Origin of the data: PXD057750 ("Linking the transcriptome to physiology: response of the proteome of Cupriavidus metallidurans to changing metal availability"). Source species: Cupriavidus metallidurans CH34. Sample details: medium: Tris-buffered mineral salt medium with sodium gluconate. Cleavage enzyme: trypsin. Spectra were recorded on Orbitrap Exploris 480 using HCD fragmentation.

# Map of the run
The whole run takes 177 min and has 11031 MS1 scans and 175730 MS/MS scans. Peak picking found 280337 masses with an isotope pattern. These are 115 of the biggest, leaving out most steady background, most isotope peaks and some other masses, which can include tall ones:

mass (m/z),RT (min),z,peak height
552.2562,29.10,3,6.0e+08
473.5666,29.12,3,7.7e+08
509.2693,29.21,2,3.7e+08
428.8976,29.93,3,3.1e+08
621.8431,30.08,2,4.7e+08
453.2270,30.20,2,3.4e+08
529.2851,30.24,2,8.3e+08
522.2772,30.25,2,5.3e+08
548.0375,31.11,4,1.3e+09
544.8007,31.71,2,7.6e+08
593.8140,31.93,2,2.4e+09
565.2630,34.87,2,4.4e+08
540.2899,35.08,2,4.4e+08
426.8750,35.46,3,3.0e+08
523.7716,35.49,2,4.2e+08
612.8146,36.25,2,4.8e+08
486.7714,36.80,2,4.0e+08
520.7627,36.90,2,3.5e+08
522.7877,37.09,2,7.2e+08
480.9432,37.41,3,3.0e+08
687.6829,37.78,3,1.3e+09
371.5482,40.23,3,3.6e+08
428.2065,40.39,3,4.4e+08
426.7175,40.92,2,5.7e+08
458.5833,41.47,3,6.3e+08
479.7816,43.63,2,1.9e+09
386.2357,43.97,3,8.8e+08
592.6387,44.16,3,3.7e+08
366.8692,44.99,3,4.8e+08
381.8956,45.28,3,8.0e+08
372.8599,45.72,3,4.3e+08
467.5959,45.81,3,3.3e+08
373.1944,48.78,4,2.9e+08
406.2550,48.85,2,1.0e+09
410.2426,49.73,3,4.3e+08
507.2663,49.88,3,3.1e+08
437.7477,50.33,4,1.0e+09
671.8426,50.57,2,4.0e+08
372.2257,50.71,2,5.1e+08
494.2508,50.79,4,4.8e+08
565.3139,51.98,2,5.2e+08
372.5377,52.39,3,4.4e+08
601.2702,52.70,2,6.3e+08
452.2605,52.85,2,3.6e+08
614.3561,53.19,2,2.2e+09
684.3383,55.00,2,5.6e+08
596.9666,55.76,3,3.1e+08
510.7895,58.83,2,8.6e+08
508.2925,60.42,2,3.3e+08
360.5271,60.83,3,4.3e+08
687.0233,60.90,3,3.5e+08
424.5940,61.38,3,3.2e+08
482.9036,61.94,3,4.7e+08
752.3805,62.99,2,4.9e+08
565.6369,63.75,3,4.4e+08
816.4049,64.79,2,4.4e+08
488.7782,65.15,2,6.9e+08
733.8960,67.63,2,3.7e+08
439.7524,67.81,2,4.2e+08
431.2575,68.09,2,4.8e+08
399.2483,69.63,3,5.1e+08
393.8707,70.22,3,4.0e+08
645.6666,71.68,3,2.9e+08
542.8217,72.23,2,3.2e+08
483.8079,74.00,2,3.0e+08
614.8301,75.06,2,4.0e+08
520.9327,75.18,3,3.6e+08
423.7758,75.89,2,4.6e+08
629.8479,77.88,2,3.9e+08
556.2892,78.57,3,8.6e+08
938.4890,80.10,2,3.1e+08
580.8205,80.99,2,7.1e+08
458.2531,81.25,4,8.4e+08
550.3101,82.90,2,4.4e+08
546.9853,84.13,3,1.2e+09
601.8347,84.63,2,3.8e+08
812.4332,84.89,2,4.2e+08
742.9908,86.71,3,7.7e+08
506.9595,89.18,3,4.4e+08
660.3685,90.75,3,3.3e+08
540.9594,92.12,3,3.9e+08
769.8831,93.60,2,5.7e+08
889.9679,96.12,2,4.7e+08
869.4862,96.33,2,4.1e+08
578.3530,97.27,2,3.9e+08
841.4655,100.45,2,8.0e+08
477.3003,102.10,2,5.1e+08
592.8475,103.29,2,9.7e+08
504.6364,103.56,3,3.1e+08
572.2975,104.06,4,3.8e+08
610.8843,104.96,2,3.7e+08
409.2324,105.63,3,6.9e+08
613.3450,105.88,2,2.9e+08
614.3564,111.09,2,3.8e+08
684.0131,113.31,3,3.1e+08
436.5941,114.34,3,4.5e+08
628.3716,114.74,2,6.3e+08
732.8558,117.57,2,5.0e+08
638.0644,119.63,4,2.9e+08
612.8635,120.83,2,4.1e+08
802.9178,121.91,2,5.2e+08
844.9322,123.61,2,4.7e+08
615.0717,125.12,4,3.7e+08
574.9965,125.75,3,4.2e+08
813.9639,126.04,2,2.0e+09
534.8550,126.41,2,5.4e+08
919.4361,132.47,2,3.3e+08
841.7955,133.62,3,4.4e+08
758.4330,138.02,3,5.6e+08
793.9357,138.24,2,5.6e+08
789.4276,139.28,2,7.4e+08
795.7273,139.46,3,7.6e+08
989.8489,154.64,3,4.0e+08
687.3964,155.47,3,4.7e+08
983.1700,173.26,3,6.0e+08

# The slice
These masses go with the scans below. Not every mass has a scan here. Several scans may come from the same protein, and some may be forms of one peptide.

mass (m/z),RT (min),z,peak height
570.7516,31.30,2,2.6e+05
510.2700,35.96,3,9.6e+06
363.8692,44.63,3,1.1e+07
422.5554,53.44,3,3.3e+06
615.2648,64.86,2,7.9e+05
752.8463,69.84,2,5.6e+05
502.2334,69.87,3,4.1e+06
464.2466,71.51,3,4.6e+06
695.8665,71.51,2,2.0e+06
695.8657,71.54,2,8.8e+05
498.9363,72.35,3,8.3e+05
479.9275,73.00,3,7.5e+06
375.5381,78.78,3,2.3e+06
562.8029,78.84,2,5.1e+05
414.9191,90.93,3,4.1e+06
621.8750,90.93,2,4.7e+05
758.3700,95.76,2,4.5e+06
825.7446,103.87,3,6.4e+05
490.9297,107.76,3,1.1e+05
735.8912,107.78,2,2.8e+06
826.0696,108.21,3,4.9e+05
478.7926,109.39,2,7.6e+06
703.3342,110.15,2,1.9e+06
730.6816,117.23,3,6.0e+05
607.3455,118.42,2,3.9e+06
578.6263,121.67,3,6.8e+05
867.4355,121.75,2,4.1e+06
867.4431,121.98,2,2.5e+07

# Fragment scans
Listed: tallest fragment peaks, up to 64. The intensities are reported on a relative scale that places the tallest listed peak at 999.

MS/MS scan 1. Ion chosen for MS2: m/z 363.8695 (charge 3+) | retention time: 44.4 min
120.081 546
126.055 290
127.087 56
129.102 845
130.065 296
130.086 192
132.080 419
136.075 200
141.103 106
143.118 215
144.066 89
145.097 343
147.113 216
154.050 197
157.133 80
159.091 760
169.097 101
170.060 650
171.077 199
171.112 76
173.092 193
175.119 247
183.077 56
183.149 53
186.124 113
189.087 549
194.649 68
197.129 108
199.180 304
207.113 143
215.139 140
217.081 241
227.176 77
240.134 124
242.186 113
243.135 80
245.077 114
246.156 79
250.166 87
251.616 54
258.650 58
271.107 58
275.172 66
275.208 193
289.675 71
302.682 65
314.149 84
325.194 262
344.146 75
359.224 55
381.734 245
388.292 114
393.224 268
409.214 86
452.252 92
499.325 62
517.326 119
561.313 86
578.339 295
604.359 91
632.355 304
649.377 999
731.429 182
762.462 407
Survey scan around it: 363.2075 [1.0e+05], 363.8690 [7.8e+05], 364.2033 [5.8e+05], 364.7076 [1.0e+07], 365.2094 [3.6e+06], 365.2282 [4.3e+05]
Peptide matches:
  WTAVDELKK, high
Protein: ABC-type dipeptide/oligopeptide/nickel transport system, substrate binding protein (dppA, Q1LEI6)
Marked peaks: 129.102 -> y1-H2O, 130.086 -> y1-NH3, 147.113 -> y1, 159.091 -> immonium W, 194.649 -> y3++, 250.166 -> y4-H2O++, 275.208 -> y2, 388.292 -> y3, 393.224 -> y7-NH3++, 499.325 -> y4-H2O, 517.326 -> y4, 632.355 -> y5, 731.429 -> y6

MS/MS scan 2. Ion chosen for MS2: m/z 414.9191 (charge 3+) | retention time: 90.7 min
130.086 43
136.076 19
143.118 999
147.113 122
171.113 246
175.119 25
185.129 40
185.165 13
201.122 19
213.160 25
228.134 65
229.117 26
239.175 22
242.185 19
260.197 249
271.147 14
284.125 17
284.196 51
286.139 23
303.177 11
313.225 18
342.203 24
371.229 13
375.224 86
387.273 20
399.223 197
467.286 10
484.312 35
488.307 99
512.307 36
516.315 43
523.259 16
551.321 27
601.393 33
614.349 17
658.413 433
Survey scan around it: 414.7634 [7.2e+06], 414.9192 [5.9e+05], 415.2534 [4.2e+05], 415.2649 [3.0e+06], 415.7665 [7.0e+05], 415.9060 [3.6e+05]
Peptide matches:
  TGKLDVLELVR, medium
Protein: ABC-type dipeptide/oligopeptide/nickel transport system, substrate binding protein (dppA, Q1LEI6), if the peptide is right
Marked peaks: 175.119 -> y1, 387.273 -> y3, 516.315 -> y4, 614.349 -> b6
Apparently also in the isolation window: GLGLLDIK (2+, m/z 414.76): 147.113 -> y1, 171.113 -> b2, 228.134 -> b3, 260.197 -> y2, 375.224 -> y3, 488.307 -> y4, 601.393 -> y5, 658.413 -> y6

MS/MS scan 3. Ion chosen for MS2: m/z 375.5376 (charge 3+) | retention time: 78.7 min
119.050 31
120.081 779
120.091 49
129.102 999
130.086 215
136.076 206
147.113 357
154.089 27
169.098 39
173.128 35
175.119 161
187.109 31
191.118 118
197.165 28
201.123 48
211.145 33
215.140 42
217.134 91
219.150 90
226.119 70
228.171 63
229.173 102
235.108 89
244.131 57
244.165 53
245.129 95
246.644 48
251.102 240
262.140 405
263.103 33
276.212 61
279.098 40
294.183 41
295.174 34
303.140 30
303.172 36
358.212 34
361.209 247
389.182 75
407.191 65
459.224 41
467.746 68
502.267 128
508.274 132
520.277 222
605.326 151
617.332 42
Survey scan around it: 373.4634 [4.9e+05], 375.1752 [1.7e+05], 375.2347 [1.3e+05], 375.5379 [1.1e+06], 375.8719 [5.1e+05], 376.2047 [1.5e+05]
Peptide matches:
  DYKLPFVDK, high
Protein: ABC-type dipeptide/oligopeptide/nickel transport system, substrate binding protein (dppA, Q1LEI6)
Marked peaks: 120.081 -> immonium F, 129.102 -> y1-H2O, 130.086 -> y1-NH3, 136.076 -> immonium Y, 147.113 -> y1, 211.145 -> internal LP, 217.134 -> internal PF-CO, 244.131 -> y2-H2O, 245.129 -> internal PF, 251.102 -> a2, 262.140 -> y2, 279.098 -> b2, 303.172 -> y5++, 358.212 -> internal LPF, 361.209 -> y3, 389.182 -> b3-H2O, 407.191 -> b3, 459.224 -> internal PFVD, 502.267 -> b4-H2O, 508.274 -> y4, 520.277 -> b4, 605.326 -> y5, 617.332 -> b5

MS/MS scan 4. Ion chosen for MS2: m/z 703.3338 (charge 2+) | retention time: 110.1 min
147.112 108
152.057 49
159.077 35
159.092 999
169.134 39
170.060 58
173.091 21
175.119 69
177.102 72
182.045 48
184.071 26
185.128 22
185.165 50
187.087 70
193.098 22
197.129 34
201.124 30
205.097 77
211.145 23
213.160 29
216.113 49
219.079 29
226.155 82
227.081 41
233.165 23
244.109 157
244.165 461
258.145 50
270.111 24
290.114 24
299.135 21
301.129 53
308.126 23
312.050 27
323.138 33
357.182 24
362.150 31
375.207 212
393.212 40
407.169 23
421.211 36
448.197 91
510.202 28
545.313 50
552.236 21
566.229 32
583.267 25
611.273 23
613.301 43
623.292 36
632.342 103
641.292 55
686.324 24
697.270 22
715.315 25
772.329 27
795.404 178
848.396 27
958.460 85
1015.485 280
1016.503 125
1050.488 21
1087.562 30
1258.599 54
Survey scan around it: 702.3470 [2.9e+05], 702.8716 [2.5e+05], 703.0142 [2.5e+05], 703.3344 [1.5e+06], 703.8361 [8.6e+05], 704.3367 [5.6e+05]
Peptide matches:
  FGWGYYSGIMPK, high
Protein: ABC-type dipeptide/oligopeptide/nickel transport system, substrate binding protein (dppA, Q1LEI6)
Marked peaks: 147.112 -> y1, 159.092 -> immonium W, 177.102 -> a2, 187.087 -> b2-H2O, 205.097 -> b2, 216.113 -> internal GW-CO, 226.155 -> y2-H2O, 244.109 -> internal GW, 244.165 -> y2, 258.145 -> internal SGI, 290.114 -> internal YSG-H2O, 301.129 -> internal GWG, 308.126 -> internal YSG, 375.207 -> y3, 407.169 -> internal WGY, 421.211 -> internal YSGI, 448.197 -> b4, 545.313 -> y5, 632.342 -> y6, 795.404 -> y7, 958.460 -> y8, 1015.485 -> y9, 1258.599 -> y11

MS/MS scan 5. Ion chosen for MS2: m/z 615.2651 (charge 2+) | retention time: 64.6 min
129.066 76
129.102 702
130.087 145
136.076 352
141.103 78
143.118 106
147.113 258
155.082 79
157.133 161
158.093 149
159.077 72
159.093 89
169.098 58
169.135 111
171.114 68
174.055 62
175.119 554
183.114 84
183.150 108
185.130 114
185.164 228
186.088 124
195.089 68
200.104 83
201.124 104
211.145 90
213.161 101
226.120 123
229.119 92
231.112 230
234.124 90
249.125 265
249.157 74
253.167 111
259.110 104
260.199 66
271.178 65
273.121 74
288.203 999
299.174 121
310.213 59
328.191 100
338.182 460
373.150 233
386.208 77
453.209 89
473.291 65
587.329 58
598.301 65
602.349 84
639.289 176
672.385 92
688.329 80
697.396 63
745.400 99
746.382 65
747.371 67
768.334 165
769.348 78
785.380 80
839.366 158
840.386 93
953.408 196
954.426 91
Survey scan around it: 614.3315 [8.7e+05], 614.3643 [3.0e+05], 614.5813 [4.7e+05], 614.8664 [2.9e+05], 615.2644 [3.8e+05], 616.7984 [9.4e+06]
Peptide matches:
  EFNAEWDYR, high
Protein: ABC-type dipeptide/oligopeptide/nickel transport system, substrate binding protein (dppA, Q1LEI6)
Marked peaks: 136.076 -> immonium Y, 158.093 -> y1-NH3, 159.093 -> immonium W, 175.119 -> y1, 249.125 -> a2, 259.110 -> b2-H2O, 338.182 -> y2, 373.150 -> b3-H2O, 453.209 -> y3, 639.289 -> y4, 768.334 -> y5, 839.366 -> y6, 953.408 -> y7

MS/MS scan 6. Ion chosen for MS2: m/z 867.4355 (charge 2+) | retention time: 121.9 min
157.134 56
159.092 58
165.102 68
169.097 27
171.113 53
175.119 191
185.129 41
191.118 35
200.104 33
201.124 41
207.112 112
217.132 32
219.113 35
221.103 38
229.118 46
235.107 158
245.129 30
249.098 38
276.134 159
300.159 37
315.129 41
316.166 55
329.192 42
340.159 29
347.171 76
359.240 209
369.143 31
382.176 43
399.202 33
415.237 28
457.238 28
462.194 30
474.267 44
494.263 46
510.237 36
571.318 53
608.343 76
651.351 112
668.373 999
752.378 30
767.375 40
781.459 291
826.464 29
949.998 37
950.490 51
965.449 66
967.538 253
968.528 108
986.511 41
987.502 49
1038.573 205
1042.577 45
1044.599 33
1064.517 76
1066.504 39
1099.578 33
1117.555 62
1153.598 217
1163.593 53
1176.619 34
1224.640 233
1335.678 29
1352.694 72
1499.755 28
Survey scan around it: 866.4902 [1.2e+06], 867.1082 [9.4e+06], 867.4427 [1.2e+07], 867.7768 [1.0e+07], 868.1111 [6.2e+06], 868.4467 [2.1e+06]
Peptide matches:
  YAFQADAWLPPDAIR, high
Protein: ABC-type dipeptide/oligopeptide/nickel transport system, substrate binding protein (dppA, Q1LEI6)
Marked peaks: 157.134 -> internal AI-CO, 159.092 -> immonium W, 175.119 -> y1, 185.129 -> internal AI, 191.118 -> internal AF-CO, 200.104 -> internal QA, 207.112 -> a2, 219.113 -> internal AF, 235.107 -> b2, 276.134 -> internal FQ, 315.129 -> internal QAD, 347.171 -> internal AFQ, 359.240 -> y3, 382.176 -> b3, 457.238 -> y4-NH3, 474.267 -> y4, 494.263 -> internal PPDAI, 510.237 -> b4, 571.318 -> y5, 651.351 -> y6-NH3, 668.373 -> y6, 781.459 -> y7, 967.538 -> y8, 1038.573 -> y9, 1066.504 -> b9, 1153.598 -> y10, 1224.640 -> y11, 1335.678 -> y12-NH3, 1352.694 -> y12, 1499.755 -> y13

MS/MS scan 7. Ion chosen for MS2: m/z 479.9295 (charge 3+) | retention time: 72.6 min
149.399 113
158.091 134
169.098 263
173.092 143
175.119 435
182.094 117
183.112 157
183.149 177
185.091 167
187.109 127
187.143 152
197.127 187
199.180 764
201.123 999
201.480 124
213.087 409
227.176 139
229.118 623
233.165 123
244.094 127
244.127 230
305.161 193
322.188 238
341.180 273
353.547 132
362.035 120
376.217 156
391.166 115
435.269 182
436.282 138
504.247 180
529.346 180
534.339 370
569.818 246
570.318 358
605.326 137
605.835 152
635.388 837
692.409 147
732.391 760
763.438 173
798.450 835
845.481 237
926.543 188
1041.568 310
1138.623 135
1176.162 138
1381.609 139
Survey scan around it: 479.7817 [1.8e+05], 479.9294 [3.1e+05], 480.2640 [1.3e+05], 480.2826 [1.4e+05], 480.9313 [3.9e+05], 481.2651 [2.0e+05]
Peptide matches:
  VEAPDKYTVIFR, high
Protein: ABC-type dipeptide/oligopeptide/nickel transport system, substrate binding protein (dppA, Q1LEI6)
Marked peaks: 158.091 -> y1-NH3, 169.098 -> internal AP, 175.119 -> y1, 185.091 -> internal PD-CO, 201.123 -> a2, 213.087 -> internal PD, 229.118 -> b2, 244.127 -> internal DK, 305.161 -> y2-NH3, 322.188 -> y2, 341.180 -> internal PDK, 435.269 -> y3, 504.247 -> internal PDKY, 534.339 -> y4, 569.818 -> y9++, 605.326 -> y10++, 635.388 -> y5, 798.450 -> y6, 926.543 -> y7, 1041.568 -> y8, 1138.623 -> y9

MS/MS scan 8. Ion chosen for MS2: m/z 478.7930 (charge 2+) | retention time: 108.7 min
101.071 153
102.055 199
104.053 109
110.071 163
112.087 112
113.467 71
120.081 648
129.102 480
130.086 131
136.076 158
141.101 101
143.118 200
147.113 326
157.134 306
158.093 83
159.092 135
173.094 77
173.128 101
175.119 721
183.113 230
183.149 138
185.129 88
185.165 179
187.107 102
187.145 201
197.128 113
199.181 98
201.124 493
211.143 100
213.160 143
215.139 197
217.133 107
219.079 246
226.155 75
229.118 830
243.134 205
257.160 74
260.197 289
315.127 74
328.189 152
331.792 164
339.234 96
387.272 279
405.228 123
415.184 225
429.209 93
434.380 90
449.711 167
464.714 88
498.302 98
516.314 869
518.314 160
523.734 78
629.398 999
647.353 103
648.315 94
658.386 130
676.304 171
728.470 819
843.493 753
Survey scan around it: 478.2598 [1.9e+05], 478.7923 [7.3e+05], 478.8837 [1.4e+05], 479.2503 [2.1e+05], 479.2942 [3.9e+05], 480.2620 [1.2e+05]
Peptide matches:
  LDVLELVR, high
Protein: ABC-type dipeptide/oligopeptide/nickel transport system, substrate binding protein (dppA, Q1LEI6)
Marked peaks: 102.055 -> immonium E, 112.087 -> immonium R-NH3, 158.093 -> y1-NH3, 175.119 -> y1, 185.165 -> internal VL-CO, 201.124 -> a2, 213.160 -> internal VL, 215.139 -> internal LE-CO, 229.118 -> b2, 243.134 -> internal LE, 257.160 -> y2-NH3, 328.189 -> b3, 387.272 -> y3, 498.302 -> y4-H2O, 516.314 -> y4, 629.398 -> y5, 728.470 -> y6, 843.493 -> y7

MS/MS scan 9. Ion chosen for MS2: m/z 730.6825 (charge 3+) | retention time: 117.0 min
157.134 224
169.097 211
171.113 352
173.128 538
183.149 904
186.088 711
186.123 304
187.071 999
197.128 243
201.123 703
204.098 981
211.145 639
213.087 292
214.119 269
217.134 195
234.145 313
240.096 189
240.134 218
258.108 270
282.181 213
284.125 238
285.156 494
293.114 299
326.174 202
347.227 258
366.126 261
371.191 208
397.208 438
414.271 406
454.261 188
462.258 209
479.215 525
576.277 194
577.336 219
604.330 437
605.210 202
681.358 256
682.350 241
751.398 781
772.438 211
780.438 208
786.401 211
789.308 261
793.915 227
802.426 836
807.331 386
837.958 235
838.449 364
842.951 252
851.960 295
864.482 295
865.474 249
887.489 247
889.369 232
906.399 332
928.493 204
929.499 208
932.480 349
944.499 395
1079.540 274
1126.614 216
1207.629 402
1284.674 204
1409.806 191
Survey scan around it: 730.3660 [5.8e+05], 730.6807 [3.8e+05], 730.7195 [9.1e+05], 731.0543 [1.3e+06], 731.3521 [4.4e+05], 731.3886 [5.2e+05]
Peptide matches:
  QNYDTGQVYEQLFAADLSK, fairly high
Protein: ABC-type dipeptide/oligopeptide/nickel transport system, substrate binding protein (dppA, Q1LEI6)
Marked peaks: 234.145 -> y2, 347.227 -> y3, 462.258 -> y4, 604.330 -> y6, 605.210 -> b5-NH3, 751.398 -> y7, 789.308 -> b7-H2O, 807.331 -> b7, 864.482 -> y8, 889.369 -> b8-NH3, 906.399 -> b8

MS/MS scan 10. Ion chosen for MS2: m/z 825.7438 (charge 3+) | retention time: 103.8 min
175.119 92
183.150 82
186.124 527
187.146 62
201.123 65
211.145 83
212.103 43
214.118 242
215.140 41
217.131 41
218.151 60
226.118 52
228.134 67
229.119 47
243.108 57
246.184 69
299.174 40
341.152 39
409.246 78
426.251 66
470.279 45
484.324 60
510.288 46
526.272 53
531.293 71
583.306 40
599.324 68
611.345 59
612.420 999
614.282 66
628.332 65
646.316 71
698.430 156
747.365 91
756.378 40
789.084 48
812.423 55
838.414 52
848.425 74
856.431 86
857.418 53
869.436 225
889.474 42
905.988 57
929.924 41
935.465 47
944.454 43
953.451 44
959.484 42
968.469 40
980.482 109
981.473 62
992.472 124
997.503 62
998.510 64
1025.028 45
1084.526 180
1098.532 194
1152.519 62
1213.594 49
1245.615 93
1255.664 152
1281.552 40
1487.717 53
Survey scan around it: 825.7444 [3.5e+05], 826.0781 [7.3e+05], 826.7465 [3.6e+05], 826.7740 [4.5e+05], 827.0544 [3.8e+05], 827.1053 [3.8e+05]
Peptide matches:
  NVTGTGPFTLNQFTQGNSTTYVK, high
Protein: ABC-type dipeptide/oligopeptide/nickel transport system, substrate binding protein (dppA, Q1LEI6)
Marked peaks: 186.124 -> a2, 214.118 -> b2, 246.184 -> y2, 409.246 -> y3, 510.288 -> y4, 611.345 -> y5, 756.378 -> b8-H2O, 812.423 -> y7, 857.418 -> b9-H2O, 869.436 -> y8, 980.482 -> y9-NH3, 997.503 -> y9, 998.510 -> y9 isotope, 1084.526 -> b11-H2O, 1098.532 -> y10, 1213.594 -> b12-NH3, 1245.615 -> y11, 1487.717 -> y13

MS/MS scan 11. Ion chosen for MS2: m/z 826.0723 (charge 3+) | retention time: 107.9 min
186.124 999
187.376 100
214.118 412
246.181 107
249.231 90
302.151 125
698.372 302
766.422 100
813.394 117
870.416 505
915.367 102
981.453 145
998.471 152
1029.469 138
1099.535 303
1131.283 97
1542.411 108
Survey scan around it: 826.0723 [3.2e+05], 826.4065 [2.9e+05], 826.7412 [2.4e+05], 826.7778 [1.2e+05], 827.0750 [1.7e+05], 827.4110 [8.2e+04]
Against scan 10, the neutral mass is about 0.99 Da heavier. Shared peaks include that scan's b2 and y2. Moved by the same mass: scan 10's y7 to 813.394, y8 to 870.416, y9 to 998.471, y10 to 1099.535.
Peptide matches:
  NVTGTGPFTLNQFTQGN(deam)STTYVK, fairly high
Protein: ABC-type dipeptide/oligopeptide/nickel transport system, substrate binding protein (dppA, Q1LEI6)
Marked peaks: 186.124 -> a2, 214.118 -> b2, 246.181 -> y2, 302.151 -> internal GPF, 698.372 -> y6, 813.394 -> y7, 870.416 -> y8, 981.453 -> y9-NH3, 998.471 -> y9, 1099.535 -> y10

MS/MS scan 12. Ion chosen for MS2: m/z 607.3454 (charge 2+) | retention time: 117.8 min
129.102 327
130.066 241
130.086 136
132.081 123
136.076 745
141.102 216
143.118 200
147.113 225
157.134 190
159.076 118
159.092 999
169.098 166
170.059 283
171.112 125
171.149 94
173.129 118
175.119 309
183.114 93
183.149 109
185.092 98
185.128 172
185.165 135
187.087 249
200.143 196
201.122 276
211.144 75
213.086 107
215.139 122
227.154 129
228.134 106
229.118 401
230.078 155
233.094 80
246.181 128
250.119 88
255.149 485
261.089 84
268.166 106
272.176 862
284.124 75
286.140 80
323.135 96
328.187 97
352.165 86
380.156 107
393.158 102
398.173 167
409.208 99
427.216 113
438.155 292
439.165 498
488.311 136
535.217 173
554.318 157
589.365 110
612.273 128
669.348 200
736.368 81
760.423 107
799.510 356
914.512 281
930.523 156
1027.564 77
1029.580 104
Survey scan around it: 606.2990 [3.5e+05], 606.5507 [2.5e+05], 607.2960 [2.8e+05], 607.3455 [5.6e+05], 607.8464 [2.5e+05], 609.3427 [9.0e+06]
Peptide matches:
  WIDPLTLEVK, high
Protein: ABC-type dipeptide/oligopeptide/nickel transport system, substrate binding protein (dppA, Q1LEI6)
Marked peaks: 129.102 -> y1-H2O, 130.086 -> y1-NH3, 147.113 -> y1, 159.092 -> immonium W, 246.181 -> y2, 272.176 -> a2, 427.216 -> internal DPLT, 488.311 -> y4, 554.318 -> internal PLTLE, 589.365 -> y5, 914.512 -> y8

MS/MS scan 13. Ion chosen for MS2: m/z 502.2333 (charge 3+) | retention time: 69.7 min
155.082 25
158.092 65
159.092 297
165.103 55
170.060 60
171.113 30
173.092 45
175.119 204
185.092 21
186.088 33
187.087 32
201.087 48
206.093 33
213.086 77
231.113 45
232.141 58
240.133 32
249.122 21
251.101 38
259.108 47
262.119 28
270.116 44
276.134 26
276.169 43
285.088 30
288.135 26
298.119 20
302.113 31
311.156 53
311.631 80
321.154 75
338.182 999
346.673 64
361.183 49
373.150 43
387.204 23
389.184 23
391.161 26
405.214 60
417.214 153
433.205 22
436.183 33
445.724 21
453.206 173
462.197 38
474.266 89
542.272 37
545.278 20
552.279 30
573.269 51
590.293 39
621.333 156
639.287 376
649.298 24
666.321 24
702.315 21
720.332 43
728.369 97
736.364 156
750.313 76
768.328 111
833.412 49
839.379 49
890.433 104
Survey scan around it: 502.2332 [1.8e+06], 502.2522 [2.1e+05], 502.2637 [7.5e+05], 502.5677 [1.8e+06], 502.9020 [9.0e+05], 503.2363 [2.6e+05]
Compared with scan 5, the neutral mass is about 275.16 Da heavier. The peaks in common include that scan's y1, y2, y3, y4 and y5.
Peptide matches:
  FKEFNAEWDYR, high
Protein: ABC-type dipeptide/oligopeptide/nickel transport system, substrate binding protein (dppA, Q1LEI6)
Marked peaks: 158.092 -> y1-NH3, 159.092 -> immonium W, 173.092 -> internal AE-CO, 175.119 -> y1, 186.088 -> internal NA, 201.087 -> internal AE, 262.119 -> internal FN, 276.169 -> b2, 302.113 -> internal WD, 311.631 -> y4-NH3++, 321.154 -> y2-NH3, 338.182 -> y2, 373.150 -> internal EFN-H2O, 387.204 -> b3-H2O, 391.161 -> internal EFN, 405.214 -> b3, 436.183 -> y3-NH3, 453.206 -> y3, 462.197 -> internal EFNA, 552.279 -> b4, 639.287 -> y4, 649.298 -> b5-NH3, 666.321 -> b5, 720.332 -> b6-NH3, 750.313 -> y5-H2O, 768.328 -> y5
Apparently also in the isolation window: LGPDFIEGR (2+, m/z 502.26): 171.113 -> b2, 232.141 -> y2, 361.183 -> y3, 474.266 -> y4, 621.333 -> y5, 736.364 -> y6, 833.412 -> y7, 890.433 -> y8

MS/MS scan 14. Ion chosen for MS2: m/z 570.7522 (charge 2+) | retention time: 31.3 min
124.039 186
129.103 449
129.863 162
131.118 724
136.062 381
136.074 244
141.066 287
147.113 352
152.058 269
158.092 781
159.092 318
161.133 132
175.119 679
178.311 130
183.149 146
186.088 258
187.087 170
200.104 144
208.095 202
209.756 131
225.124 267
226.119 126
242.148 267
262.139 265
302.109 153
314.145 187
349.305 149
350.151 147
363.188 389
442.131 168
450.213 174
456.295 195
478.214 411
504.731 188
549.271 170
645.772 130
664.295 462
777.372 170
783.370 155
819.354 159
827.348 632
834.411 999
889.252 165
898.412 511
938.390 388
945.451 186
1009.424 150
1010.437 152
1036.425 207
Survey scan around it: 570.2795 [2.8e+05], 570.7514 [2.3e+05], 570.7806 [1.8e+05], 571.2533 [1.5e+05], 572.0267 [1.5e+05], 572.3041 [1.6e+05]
Peptide matches:
  NAQYWDTDK, high
Protein: ABC-type dipeptide/oligopeptide/nickel transport system, substrate binding protein (dppA, Q1LEI6)
Marked peaks: 129.103 -> y1-H2O, 136.074 -> immonium Y, 147.113 -> y1, 158.092 -> a2, 159.092 -> immonium W, 186.088 -> b2, 262.139 -> y2, 314.145 -> b3, 363.188 -> y3, 478.214 -> y4, 504.731 -> y8-H2O++, 664.295 -> y5, 827.348 -> y6, 938.390 -> y7-NH3, 1009.424 -> y8-NH3

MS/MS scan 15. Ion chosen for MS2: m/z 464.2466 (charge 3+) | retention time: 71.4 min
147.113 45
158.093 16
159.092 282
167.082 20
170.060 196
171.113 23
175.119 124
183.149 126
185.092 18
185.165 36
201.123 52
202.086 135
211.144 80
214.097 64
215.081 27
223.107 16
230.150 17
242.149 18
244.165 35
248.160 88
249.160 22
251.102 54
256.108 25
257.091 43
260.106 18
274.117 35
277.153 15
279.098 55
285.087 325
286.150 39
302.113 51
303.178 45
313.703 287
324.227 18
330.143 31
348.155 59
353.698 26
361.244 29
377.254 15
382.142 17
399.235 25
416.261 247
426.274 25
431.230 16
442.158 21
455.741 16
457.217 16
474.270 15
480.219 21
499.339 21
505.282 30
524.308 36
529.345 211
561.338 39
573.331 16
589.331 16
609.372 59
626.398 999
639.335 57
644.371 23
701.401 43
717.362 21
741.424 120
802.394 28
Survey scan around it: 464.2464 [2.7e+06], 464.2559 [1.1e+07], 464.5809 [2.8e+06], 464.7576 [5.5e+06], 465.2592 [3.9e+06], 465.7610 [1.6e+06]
Peptide matches:
  KIPSYYDYLTK, fairly high
Protein: ABC-type dipeptide/oligopeptide/nickel transport system, substrate binding protein (dppA, Q1LEI6)
Marked peaks: 147.113 -> y1, 230.150 -> y2-H2O, 248.160 -> y2, 361.244 -> y3, 426.274 -> b4, 524.308 -> y4, 561.338 -> a5, 589.331 -> b5, 639.335 -> y5, 802.394 -> y6

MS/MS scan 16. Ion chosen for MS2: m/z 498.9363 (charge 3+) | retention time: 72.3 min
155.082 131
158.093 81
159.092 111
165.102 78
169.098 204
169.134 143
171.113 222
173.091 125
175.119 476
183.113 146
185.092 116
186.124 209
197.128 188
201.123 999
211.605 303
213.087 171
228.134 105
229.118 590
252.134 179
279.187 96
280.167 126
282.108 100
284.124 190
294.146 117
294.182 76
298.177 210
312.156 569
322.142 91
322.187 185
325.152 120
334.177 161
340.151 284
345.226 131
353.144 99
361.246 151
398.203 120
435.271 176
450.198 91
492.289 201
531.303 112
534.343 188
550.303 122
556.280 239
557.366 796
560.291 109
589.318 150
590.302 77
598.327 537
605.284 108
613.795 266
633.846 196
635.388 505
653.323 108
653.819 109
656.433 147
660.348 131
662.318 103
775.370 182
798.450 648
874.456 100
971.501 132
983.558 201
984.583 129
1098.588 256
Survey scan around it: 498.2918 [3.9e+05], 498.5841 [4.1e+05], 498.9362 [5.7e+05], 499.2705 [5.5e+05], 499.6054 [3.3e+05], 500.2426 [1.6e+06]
Relative to scan 7, the neutral mass is about 57.02 Da heavier. Recurring here: that scan's b2, y1, y2, y3, y4, y5 and y6. Shifted by that mass, divided by the ion's charge: scan 7's y7 to 983.558, y8 to 1098.588, y9++ to 598.327, y10++ to 633.846.
Peptide matches:
  VEAPDK(cam)YTVIFR, fairly high
Protein: ABC-type dipeptide/oligopeptide/nickel transport system, substrate binding protein (dppA, Q1LEI6)
Marked peaks: 158.093 -> y1-NH3, 175.119 -> y1, 201.123 -> a2, 229.118 -> b2, 284.124 -> internal APD, 322.187 -> y2, 398.203 -> internal PDK(cam), 435.271 -> y3, 492.289 -> y7++, 534.343 -> y4, 589.318 -> y9-H2O++, 598.327 -> y9++, 633.846 -> y10++, 635.388 -> y5, 662.318 -> internal PDK(cam)YT, 798.450 -> y6, 983.558 -> y7, 1098.588 -> y8

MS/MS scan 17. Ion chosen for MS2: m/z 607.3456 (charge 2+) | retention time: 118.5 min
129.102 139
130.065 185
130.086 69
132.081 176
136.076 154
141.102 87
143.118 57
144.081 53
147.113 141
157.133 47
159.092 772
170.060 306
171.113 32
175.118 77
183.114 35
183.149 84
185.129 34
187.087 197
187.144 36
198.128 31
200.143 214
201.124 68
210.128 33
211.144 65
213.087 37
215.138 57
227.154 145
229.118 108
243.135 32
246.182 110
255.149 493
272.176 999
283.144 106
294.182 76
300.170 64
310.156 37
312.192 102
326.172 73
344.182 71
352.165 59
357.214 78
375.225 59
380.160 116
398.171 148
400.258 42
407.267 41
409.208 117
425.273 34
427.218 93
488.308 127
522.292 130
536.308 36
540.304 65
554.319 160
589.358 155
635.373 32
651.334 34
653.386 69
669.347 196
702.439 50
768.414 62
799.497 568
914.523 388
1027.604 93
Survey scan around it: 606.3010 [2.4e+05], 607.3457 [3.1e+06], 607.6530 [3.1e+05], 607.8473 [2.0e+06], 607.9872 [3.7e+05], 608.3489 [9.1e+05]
Same precursor as scan 12. Recurring here: that scan's y1, y2, y4, y5 and y8.
Peptide matches:
  WIDPLTLEVK, high
Protein: ABC-type dipeptide/oligopeptide/nickel transport system, substrate binding protein (dppA, Q1LEI6)
Marked peaks: 129.102 -> y1-H2O, 130.086 -> y1-NH3, 147.113 -> y1, 159.092 -> immonium W, 183.149 -> internal PL-CO, 187.144 -> internal LT-CO, 201.124 -> internal ID-CO, 211.144 -> internal PL, 213.087 -> internal DP, 215.138 -> internal LT, 229.118 -> internal ID, 243.135 -> internal LE, 246.182 -> y2, 272.176 -> a2, 294.182 -> internal PLT-H2O, 300.170 -> b2, 312.192 -> internal PLT, 326.172 -> internal IDP, 344.182 -> internal TLE, 357.214 -> y3-H2O, 375.225 -> y3, 425.273 -> internal PLTL, 427.218 -> internal DPLT, 488.308 -> y4, 554.319 -> internal PLTLE, 589.358 -> y5, 653.386 -> internal PLTLEV, 702.439 -> y6, 799.497 -> y7, 914.523 -> y8, 1027.604 -> y9

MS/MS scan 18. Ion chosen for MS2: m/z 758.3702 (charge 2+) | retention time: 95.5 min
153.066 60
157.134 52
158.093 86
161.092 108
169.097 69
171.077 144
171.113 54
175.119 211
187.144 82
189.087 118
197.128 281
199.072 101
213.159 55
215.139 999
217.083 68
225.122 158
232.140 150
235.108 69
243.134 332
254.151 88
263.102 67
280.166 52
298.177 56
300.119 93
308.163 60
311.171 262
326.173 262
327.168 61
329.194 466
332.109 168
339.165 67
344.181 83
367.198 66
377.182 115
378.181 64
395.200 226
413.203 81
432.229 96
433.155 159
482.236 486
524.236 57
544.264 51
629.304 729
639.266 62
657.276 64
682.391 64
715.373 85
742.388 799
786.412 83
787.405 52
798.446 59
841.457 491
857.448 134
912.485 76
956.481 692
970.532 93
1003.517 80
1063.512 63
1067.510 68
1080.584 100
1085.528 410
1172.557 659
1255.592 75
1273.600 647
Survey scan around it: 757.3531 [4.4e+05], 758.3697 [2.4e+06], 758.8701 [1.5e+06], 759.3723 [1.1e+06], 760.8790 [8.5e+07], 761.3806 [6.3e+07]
Peptide matches:
  ELTSEDVLFSYGR, high
Protein: ABC-type dipeptide/oligopeptide/nickel transport system, substrate binding protein (dppA, Q1LEI6)
Marked peaks: 158.093 -> y1-NH3, 161.092 -> internal TS-CO, 171.077 -> internal TS-H2O, 175.119 -> y1, 189.087 -> internal TS, 199.072 -> internal SE-H2O, 213.159 -> internal VL, 215.139 -> a2, 217.083 -> internal SE, 225.122 -> b2-H2O, 232.140 -> y2, 235.108 -> internal FS, 243.134 -> b2, 326.173 -> b3-H2O, 332.109 -> internal SED, 344.181 -> b3, 378.181 -> y3-NH3, 395.200 -> y3, 413.203 -> b4-H2O, 433.155 -> internal TSED, 482.236 -> y4, 629.304 -> y5, 657.276 -> b6-H2O, 742.388 -> y6, 841.457 -> y7, 956.481 -> y8, 1067.510 -> y9-H2O, 1085.528 -> y9, 1172.557 -> y10, 1255.592 -> y11-H2O, 1273.600 -> y11
Apparently also in the isolation window: LAMTELAAGTLDPGR (2+, m/z 758.40): 329.194 -> y3, 715.373 -> y7, 786.412 -> y8, 857.448 -> y9, 970.532 -> y10

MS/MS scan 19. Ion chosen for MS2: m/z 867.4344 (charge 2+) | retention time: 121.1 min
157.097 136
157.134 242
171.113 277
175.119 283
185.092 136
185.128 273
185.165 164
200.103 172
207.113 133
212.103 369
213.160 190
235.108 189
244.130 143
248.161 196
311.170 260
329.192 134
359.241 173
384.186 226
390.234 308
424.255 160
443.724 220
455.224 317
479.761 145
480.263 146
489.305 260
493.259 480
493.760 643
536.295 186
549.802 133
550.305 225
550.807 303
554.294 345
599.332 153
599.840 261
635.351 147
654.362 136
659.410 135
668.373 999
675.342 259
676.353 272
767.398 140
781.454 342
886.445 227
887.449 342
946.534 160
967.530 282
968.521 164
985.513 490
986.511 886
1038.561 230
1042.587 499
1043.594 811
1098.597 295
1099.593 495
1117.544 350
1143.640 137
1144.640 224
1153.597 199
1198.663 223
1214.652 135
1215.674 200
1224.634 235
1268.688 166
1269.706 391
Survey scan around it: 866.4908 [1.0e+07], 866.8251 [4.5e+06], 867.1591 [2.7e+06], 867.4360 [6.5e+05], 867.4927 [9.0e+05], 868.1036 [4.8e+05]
The same precursor as scan 6. Shared peaks include that scan's y1, y3, y6, y7, y8, y9, y10 and y11.
Peptide matches:
  YAFQADAWLPPDAIR, high
Protein: ABC-type dipeptide/oligopeptide/nickel transport system, substrate binding protein (dppA, Q1LEI6)
Marked peaks: 175.119 -> y1, 207.113 -> a2, 235.108 -> b2, 359.241 -> y3, 554.294 -> y5-NH3, 668.373 -> y6, 781.454 -> y7, 967.530 -> y8, 1038.561 -> y9, 1153.597 -> y10, 1224.634 -> y11

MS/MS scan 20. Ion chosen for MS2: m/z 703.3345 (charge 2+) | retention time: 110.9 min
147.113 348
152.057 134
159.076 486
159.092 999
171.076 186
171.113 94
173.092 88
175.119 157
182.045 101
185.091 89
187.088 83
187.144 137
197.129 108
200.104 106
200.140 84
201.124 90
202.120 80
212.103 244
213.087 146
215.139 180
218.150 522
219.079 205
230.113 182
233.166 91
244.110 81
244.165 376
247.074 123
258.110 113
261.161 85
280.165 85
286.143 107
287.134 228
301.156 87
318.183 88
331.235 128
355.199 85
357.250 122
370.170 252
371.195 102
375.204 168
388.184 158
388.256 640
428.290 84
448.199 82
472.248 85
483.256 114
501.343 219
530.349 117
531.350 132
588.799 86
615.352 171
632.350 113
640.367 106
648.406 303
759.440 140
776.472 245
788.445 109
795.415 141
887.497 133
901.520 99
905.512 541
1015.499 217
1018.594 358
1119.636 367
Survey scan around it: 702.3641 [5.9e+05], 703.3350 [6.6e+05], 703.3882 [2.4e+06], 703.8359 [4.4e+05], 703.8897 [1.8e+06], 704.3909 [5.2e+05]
Same precursor as scan 4. Recurring here: that scan's b4, y1, y2, y3, y6, y7 and y9.
Peptide matches:
  FGWGYYSGIMPK, high
Protein: ABC-type dipeptide/oligopeptide/nickel transport system, substrate binding protein (dppA, Q1LEI6)
Marked peaks: 147.113 -> y1, 159.092 -> immonium W, 187.088 -> b2-H2O, 244.165 -> y2, 375.204 -> y3, 448.199 -> b4, 632.350 -> y6, 795.415 -> y7, 1015.499 -> y9

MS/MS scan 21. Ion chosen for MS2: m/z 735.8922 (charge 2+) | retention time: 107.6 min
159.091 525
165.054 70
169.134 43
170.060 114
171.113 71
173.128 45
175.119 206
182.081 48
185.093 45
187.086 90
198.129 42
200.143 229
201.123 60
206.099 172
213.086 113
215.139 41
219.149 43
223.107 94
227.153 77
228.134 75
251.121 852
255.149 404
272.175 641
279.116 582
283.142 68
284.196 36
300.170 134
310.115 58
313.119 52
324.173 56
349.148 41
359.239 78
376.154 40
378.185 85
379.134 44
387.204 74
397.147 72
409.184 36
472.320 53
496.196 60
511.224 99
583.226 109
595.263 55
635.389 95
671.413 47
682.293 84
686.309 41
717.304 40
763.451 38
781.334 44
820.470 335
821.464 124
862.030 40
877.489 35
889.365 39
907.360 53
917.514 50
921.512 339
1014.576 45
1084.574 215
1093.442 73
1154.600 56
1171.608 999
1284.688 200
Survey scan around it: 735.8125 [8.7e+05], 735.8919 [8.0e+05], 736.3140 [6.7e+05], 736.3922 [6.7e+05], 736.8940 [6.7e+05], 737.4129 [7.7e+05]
Peptide matches:
  WLSYTGQYLALR, high
Protein: ABC-type dipeptide/oligopeptide/nickel transport system, substrate binding protein (dppA, Q1LEI6)
Marked peaks: 159.091 -> immonium W, 173.128 -> internal LS-CO, 175.119 -> y1, 201.123 -> internal LS, 272.175 -> a2, 300.170 -> b2, 349.148 -> internal GQY, 359.239 -> y3, 387.204 -> b3, 472.320 -> y4, 635.389 -> y5, 763.451 -> y6, 820.470 -> y7, 921.512 -> y8, 1084.574 -> y9, 1154.600 -> y10-NH3, 1171.608 -> y10, 1284.688 -> y11

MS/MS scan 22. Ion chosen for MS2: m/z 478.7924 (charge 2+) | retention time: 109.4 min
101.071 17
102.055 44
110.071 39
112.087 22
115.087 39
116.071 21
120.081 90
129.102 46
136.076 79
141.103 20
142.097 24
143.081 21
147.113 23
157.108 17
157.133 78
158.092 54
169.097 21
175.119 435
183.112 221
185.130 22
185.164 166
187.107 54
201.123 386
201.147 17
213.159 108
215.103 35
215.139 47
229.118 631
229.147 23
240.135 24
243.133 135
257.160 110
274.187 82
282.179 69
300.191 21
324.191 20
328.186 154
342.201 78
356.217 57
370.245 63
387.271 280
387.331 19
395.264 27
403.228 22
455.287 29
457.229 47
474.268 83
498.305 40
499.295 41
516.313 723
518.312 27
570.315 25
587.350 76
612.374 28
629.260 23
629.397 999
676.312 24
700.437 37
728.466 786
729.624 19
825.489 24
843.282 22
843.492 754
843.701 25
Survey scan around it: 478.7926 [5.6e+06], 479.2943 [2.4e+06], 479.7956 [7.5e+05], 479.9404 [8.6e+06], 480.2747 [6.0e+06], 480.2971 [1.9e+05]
Same precursor as scan 8. Recurring here: that scan's b2, b3, y1, y3, y4, y5, y6 and y7.
Peptide matches:
  LDVLELVR, high
Protein: ABC-type dipeptide/oligopeptide/nickel transport system, substrate binding protein (dppA, Q1LEI6)
Marked peaks: 102.055 -> immonium E, 112.087 -> immonium R-NH3, 157.108 -> y1-H2O, 158.092 -> y1-NH3, 175.119 -> y1, 185.164 -> internal VL-CO, 187.107 -> internal DV-CO, 201.123 -> a2, 213.159 -> internal VL, 215.103 -> internal DV, 215.139 -> internal LE-CO, 229.118 -> b2, 243.133 -> internal LE, 257.160 -> y2-NH3, 274.187 -> y2, 300.191 -> a3, 324.191 -> internal VLE-H2O, 328.186 -> b3, 342.201 -> internal VLE, 356.217 -> internal LEL, 370.245 -> y3-NH3, 387.271 -> y3, 455.287 -> internal VLEL, 457.229 -> internal DVLE, 498.305 -> y4-H2O, 516.313 -> y4, 570.315 -> b5, 612.374 -> y5-NH3, 629.397 -> y5, 728.466 -> y6, 825.489 -> y7-H2O, 843.492 -> y7

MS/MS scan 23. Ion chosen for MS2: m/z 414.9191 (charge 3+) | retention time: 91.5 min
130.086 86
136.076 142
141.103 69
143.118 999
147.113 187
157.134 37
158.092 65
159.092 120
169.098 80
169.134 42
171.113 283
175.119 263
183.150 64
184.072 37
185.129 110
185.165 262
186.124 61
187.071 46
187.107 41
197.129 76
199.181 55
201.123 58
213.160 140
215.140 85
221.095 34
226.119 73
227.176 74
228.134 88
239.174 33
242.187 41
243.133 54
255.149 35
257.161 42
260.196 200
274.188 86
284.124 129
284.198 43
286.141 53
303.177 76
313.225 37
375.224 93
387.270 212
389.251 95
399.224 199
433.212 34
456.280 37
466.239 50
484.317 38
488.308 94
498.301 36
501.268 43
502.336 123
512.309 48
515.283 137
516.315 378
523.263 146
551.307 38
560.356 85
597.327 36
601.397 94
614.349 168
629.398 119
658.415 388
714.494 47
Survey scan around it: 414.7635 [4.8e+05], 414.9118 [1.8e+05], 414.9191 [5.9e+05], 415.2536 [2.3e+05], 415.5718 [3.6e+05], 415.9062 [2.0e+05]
Against scan 8, this peptide measures about 286.16 Da heavier. Shared peaks include scan 8's y1, y3, y4 and y5. Shifted by that mass: that scan's b2 to 515.283 (b5 here), b3 to 614.349 (b6 here).
Peptide matches:
  TGKLDVLELVR, fairly high
Protein: ABC-type dipeptide/oligopeptide/nickel transport system, substrate binding protein (dppA, Q1LEI6)
Marked peaks: 158.092 -> y1-NH3, 175.119 -> y1, 257.161 -> y2-NH3, 274.188 -> y2, 387.270 -> y3, 456.280 -> internal KLDV, 498.301 -> y4-H2O, 515.283 -> b5, 516.315 -> y4, 597.327 -> b6-NH3, 614.349 -> b6, 629.398 -> y5

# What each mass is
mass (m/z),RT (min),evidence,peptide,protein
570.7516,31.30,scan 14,NAQYWDTDK,dppA
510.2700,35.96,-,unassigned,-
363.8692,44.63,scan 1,WTAVDELKK,dppA
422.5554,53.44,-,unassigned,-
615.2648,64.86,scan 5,EFNAEWDYR,dppA
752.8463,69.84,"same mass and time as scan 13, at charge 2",FKEFNAEWDYR,dppA
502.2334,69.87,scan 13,FKEFNAEWDYR,dppA
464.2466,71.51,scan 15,KIPSYYDYLTK,dppA
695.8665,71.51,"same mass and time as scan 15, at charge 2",KIPSYYDYLTK,dppA
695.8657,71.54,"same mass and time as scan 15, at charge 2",KIPSYYDYLTK,dppA
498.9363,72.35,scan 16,VEAPDK(cam)YTVIFR,dppA
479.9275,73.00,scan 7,VEAPDKYTVIFR,dppA
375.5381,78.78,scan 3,DYKLPFVDK,dppA
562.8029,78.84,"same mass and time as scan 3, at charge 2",DYKLPFVDK,dppA
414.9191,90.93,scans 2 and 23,TGKLDVLELVR,dppA
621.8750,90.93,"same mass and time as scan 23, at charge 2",TGKLDVLELVR,dppA
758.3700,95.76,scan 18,ELTSEDVLFSYGR,dppA
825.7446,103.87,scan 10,NVTGTGPFTLNQFTQGNSTTYVK,dppA
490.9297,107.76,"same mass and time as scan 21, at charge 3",WLSYTGQYLALR,dppA
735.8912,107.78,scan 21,WLSYTGQYLALR,dppA
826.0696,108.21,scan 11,NVTGTGPFTLNQFTQGN(deam)STTYVK,dppA
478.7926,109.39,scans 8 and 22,LDVLELVR,dppA
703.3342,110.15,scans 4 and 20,FGWGYYSGIMPK,dppA
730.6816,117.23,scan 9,QNYDTGQVYEQLFAADLSK,dppA
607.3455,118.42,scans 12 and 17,WIDPLTLEVK,dppA
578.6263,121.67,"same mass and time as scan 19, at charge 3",YAFQADAWLPPDAIR,dppA
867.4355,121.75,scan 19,YAFQADAWLPPDAIR,dppA
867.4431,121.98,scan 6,YAFQADAWLPPDAIR,dppA

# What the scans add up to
- Scans 1, 3, 4, 5, 6, 7, 8, 9, 10, 11, 12, 13, 14, 15, 16, 17, 18, 19, 20, 21, 22 and 23: 16 peptides of ABC-type dipeptide/oligopeptide/nickel transport system, substrate binding protein (dppA, Q1LEI6). These scans cover residues 70-88, 96-110, 119-128, 146-158, 165-210, 222-253, 258-266, 284-303 and 313-324 of its 575 residues. Scan 2 may belong here too.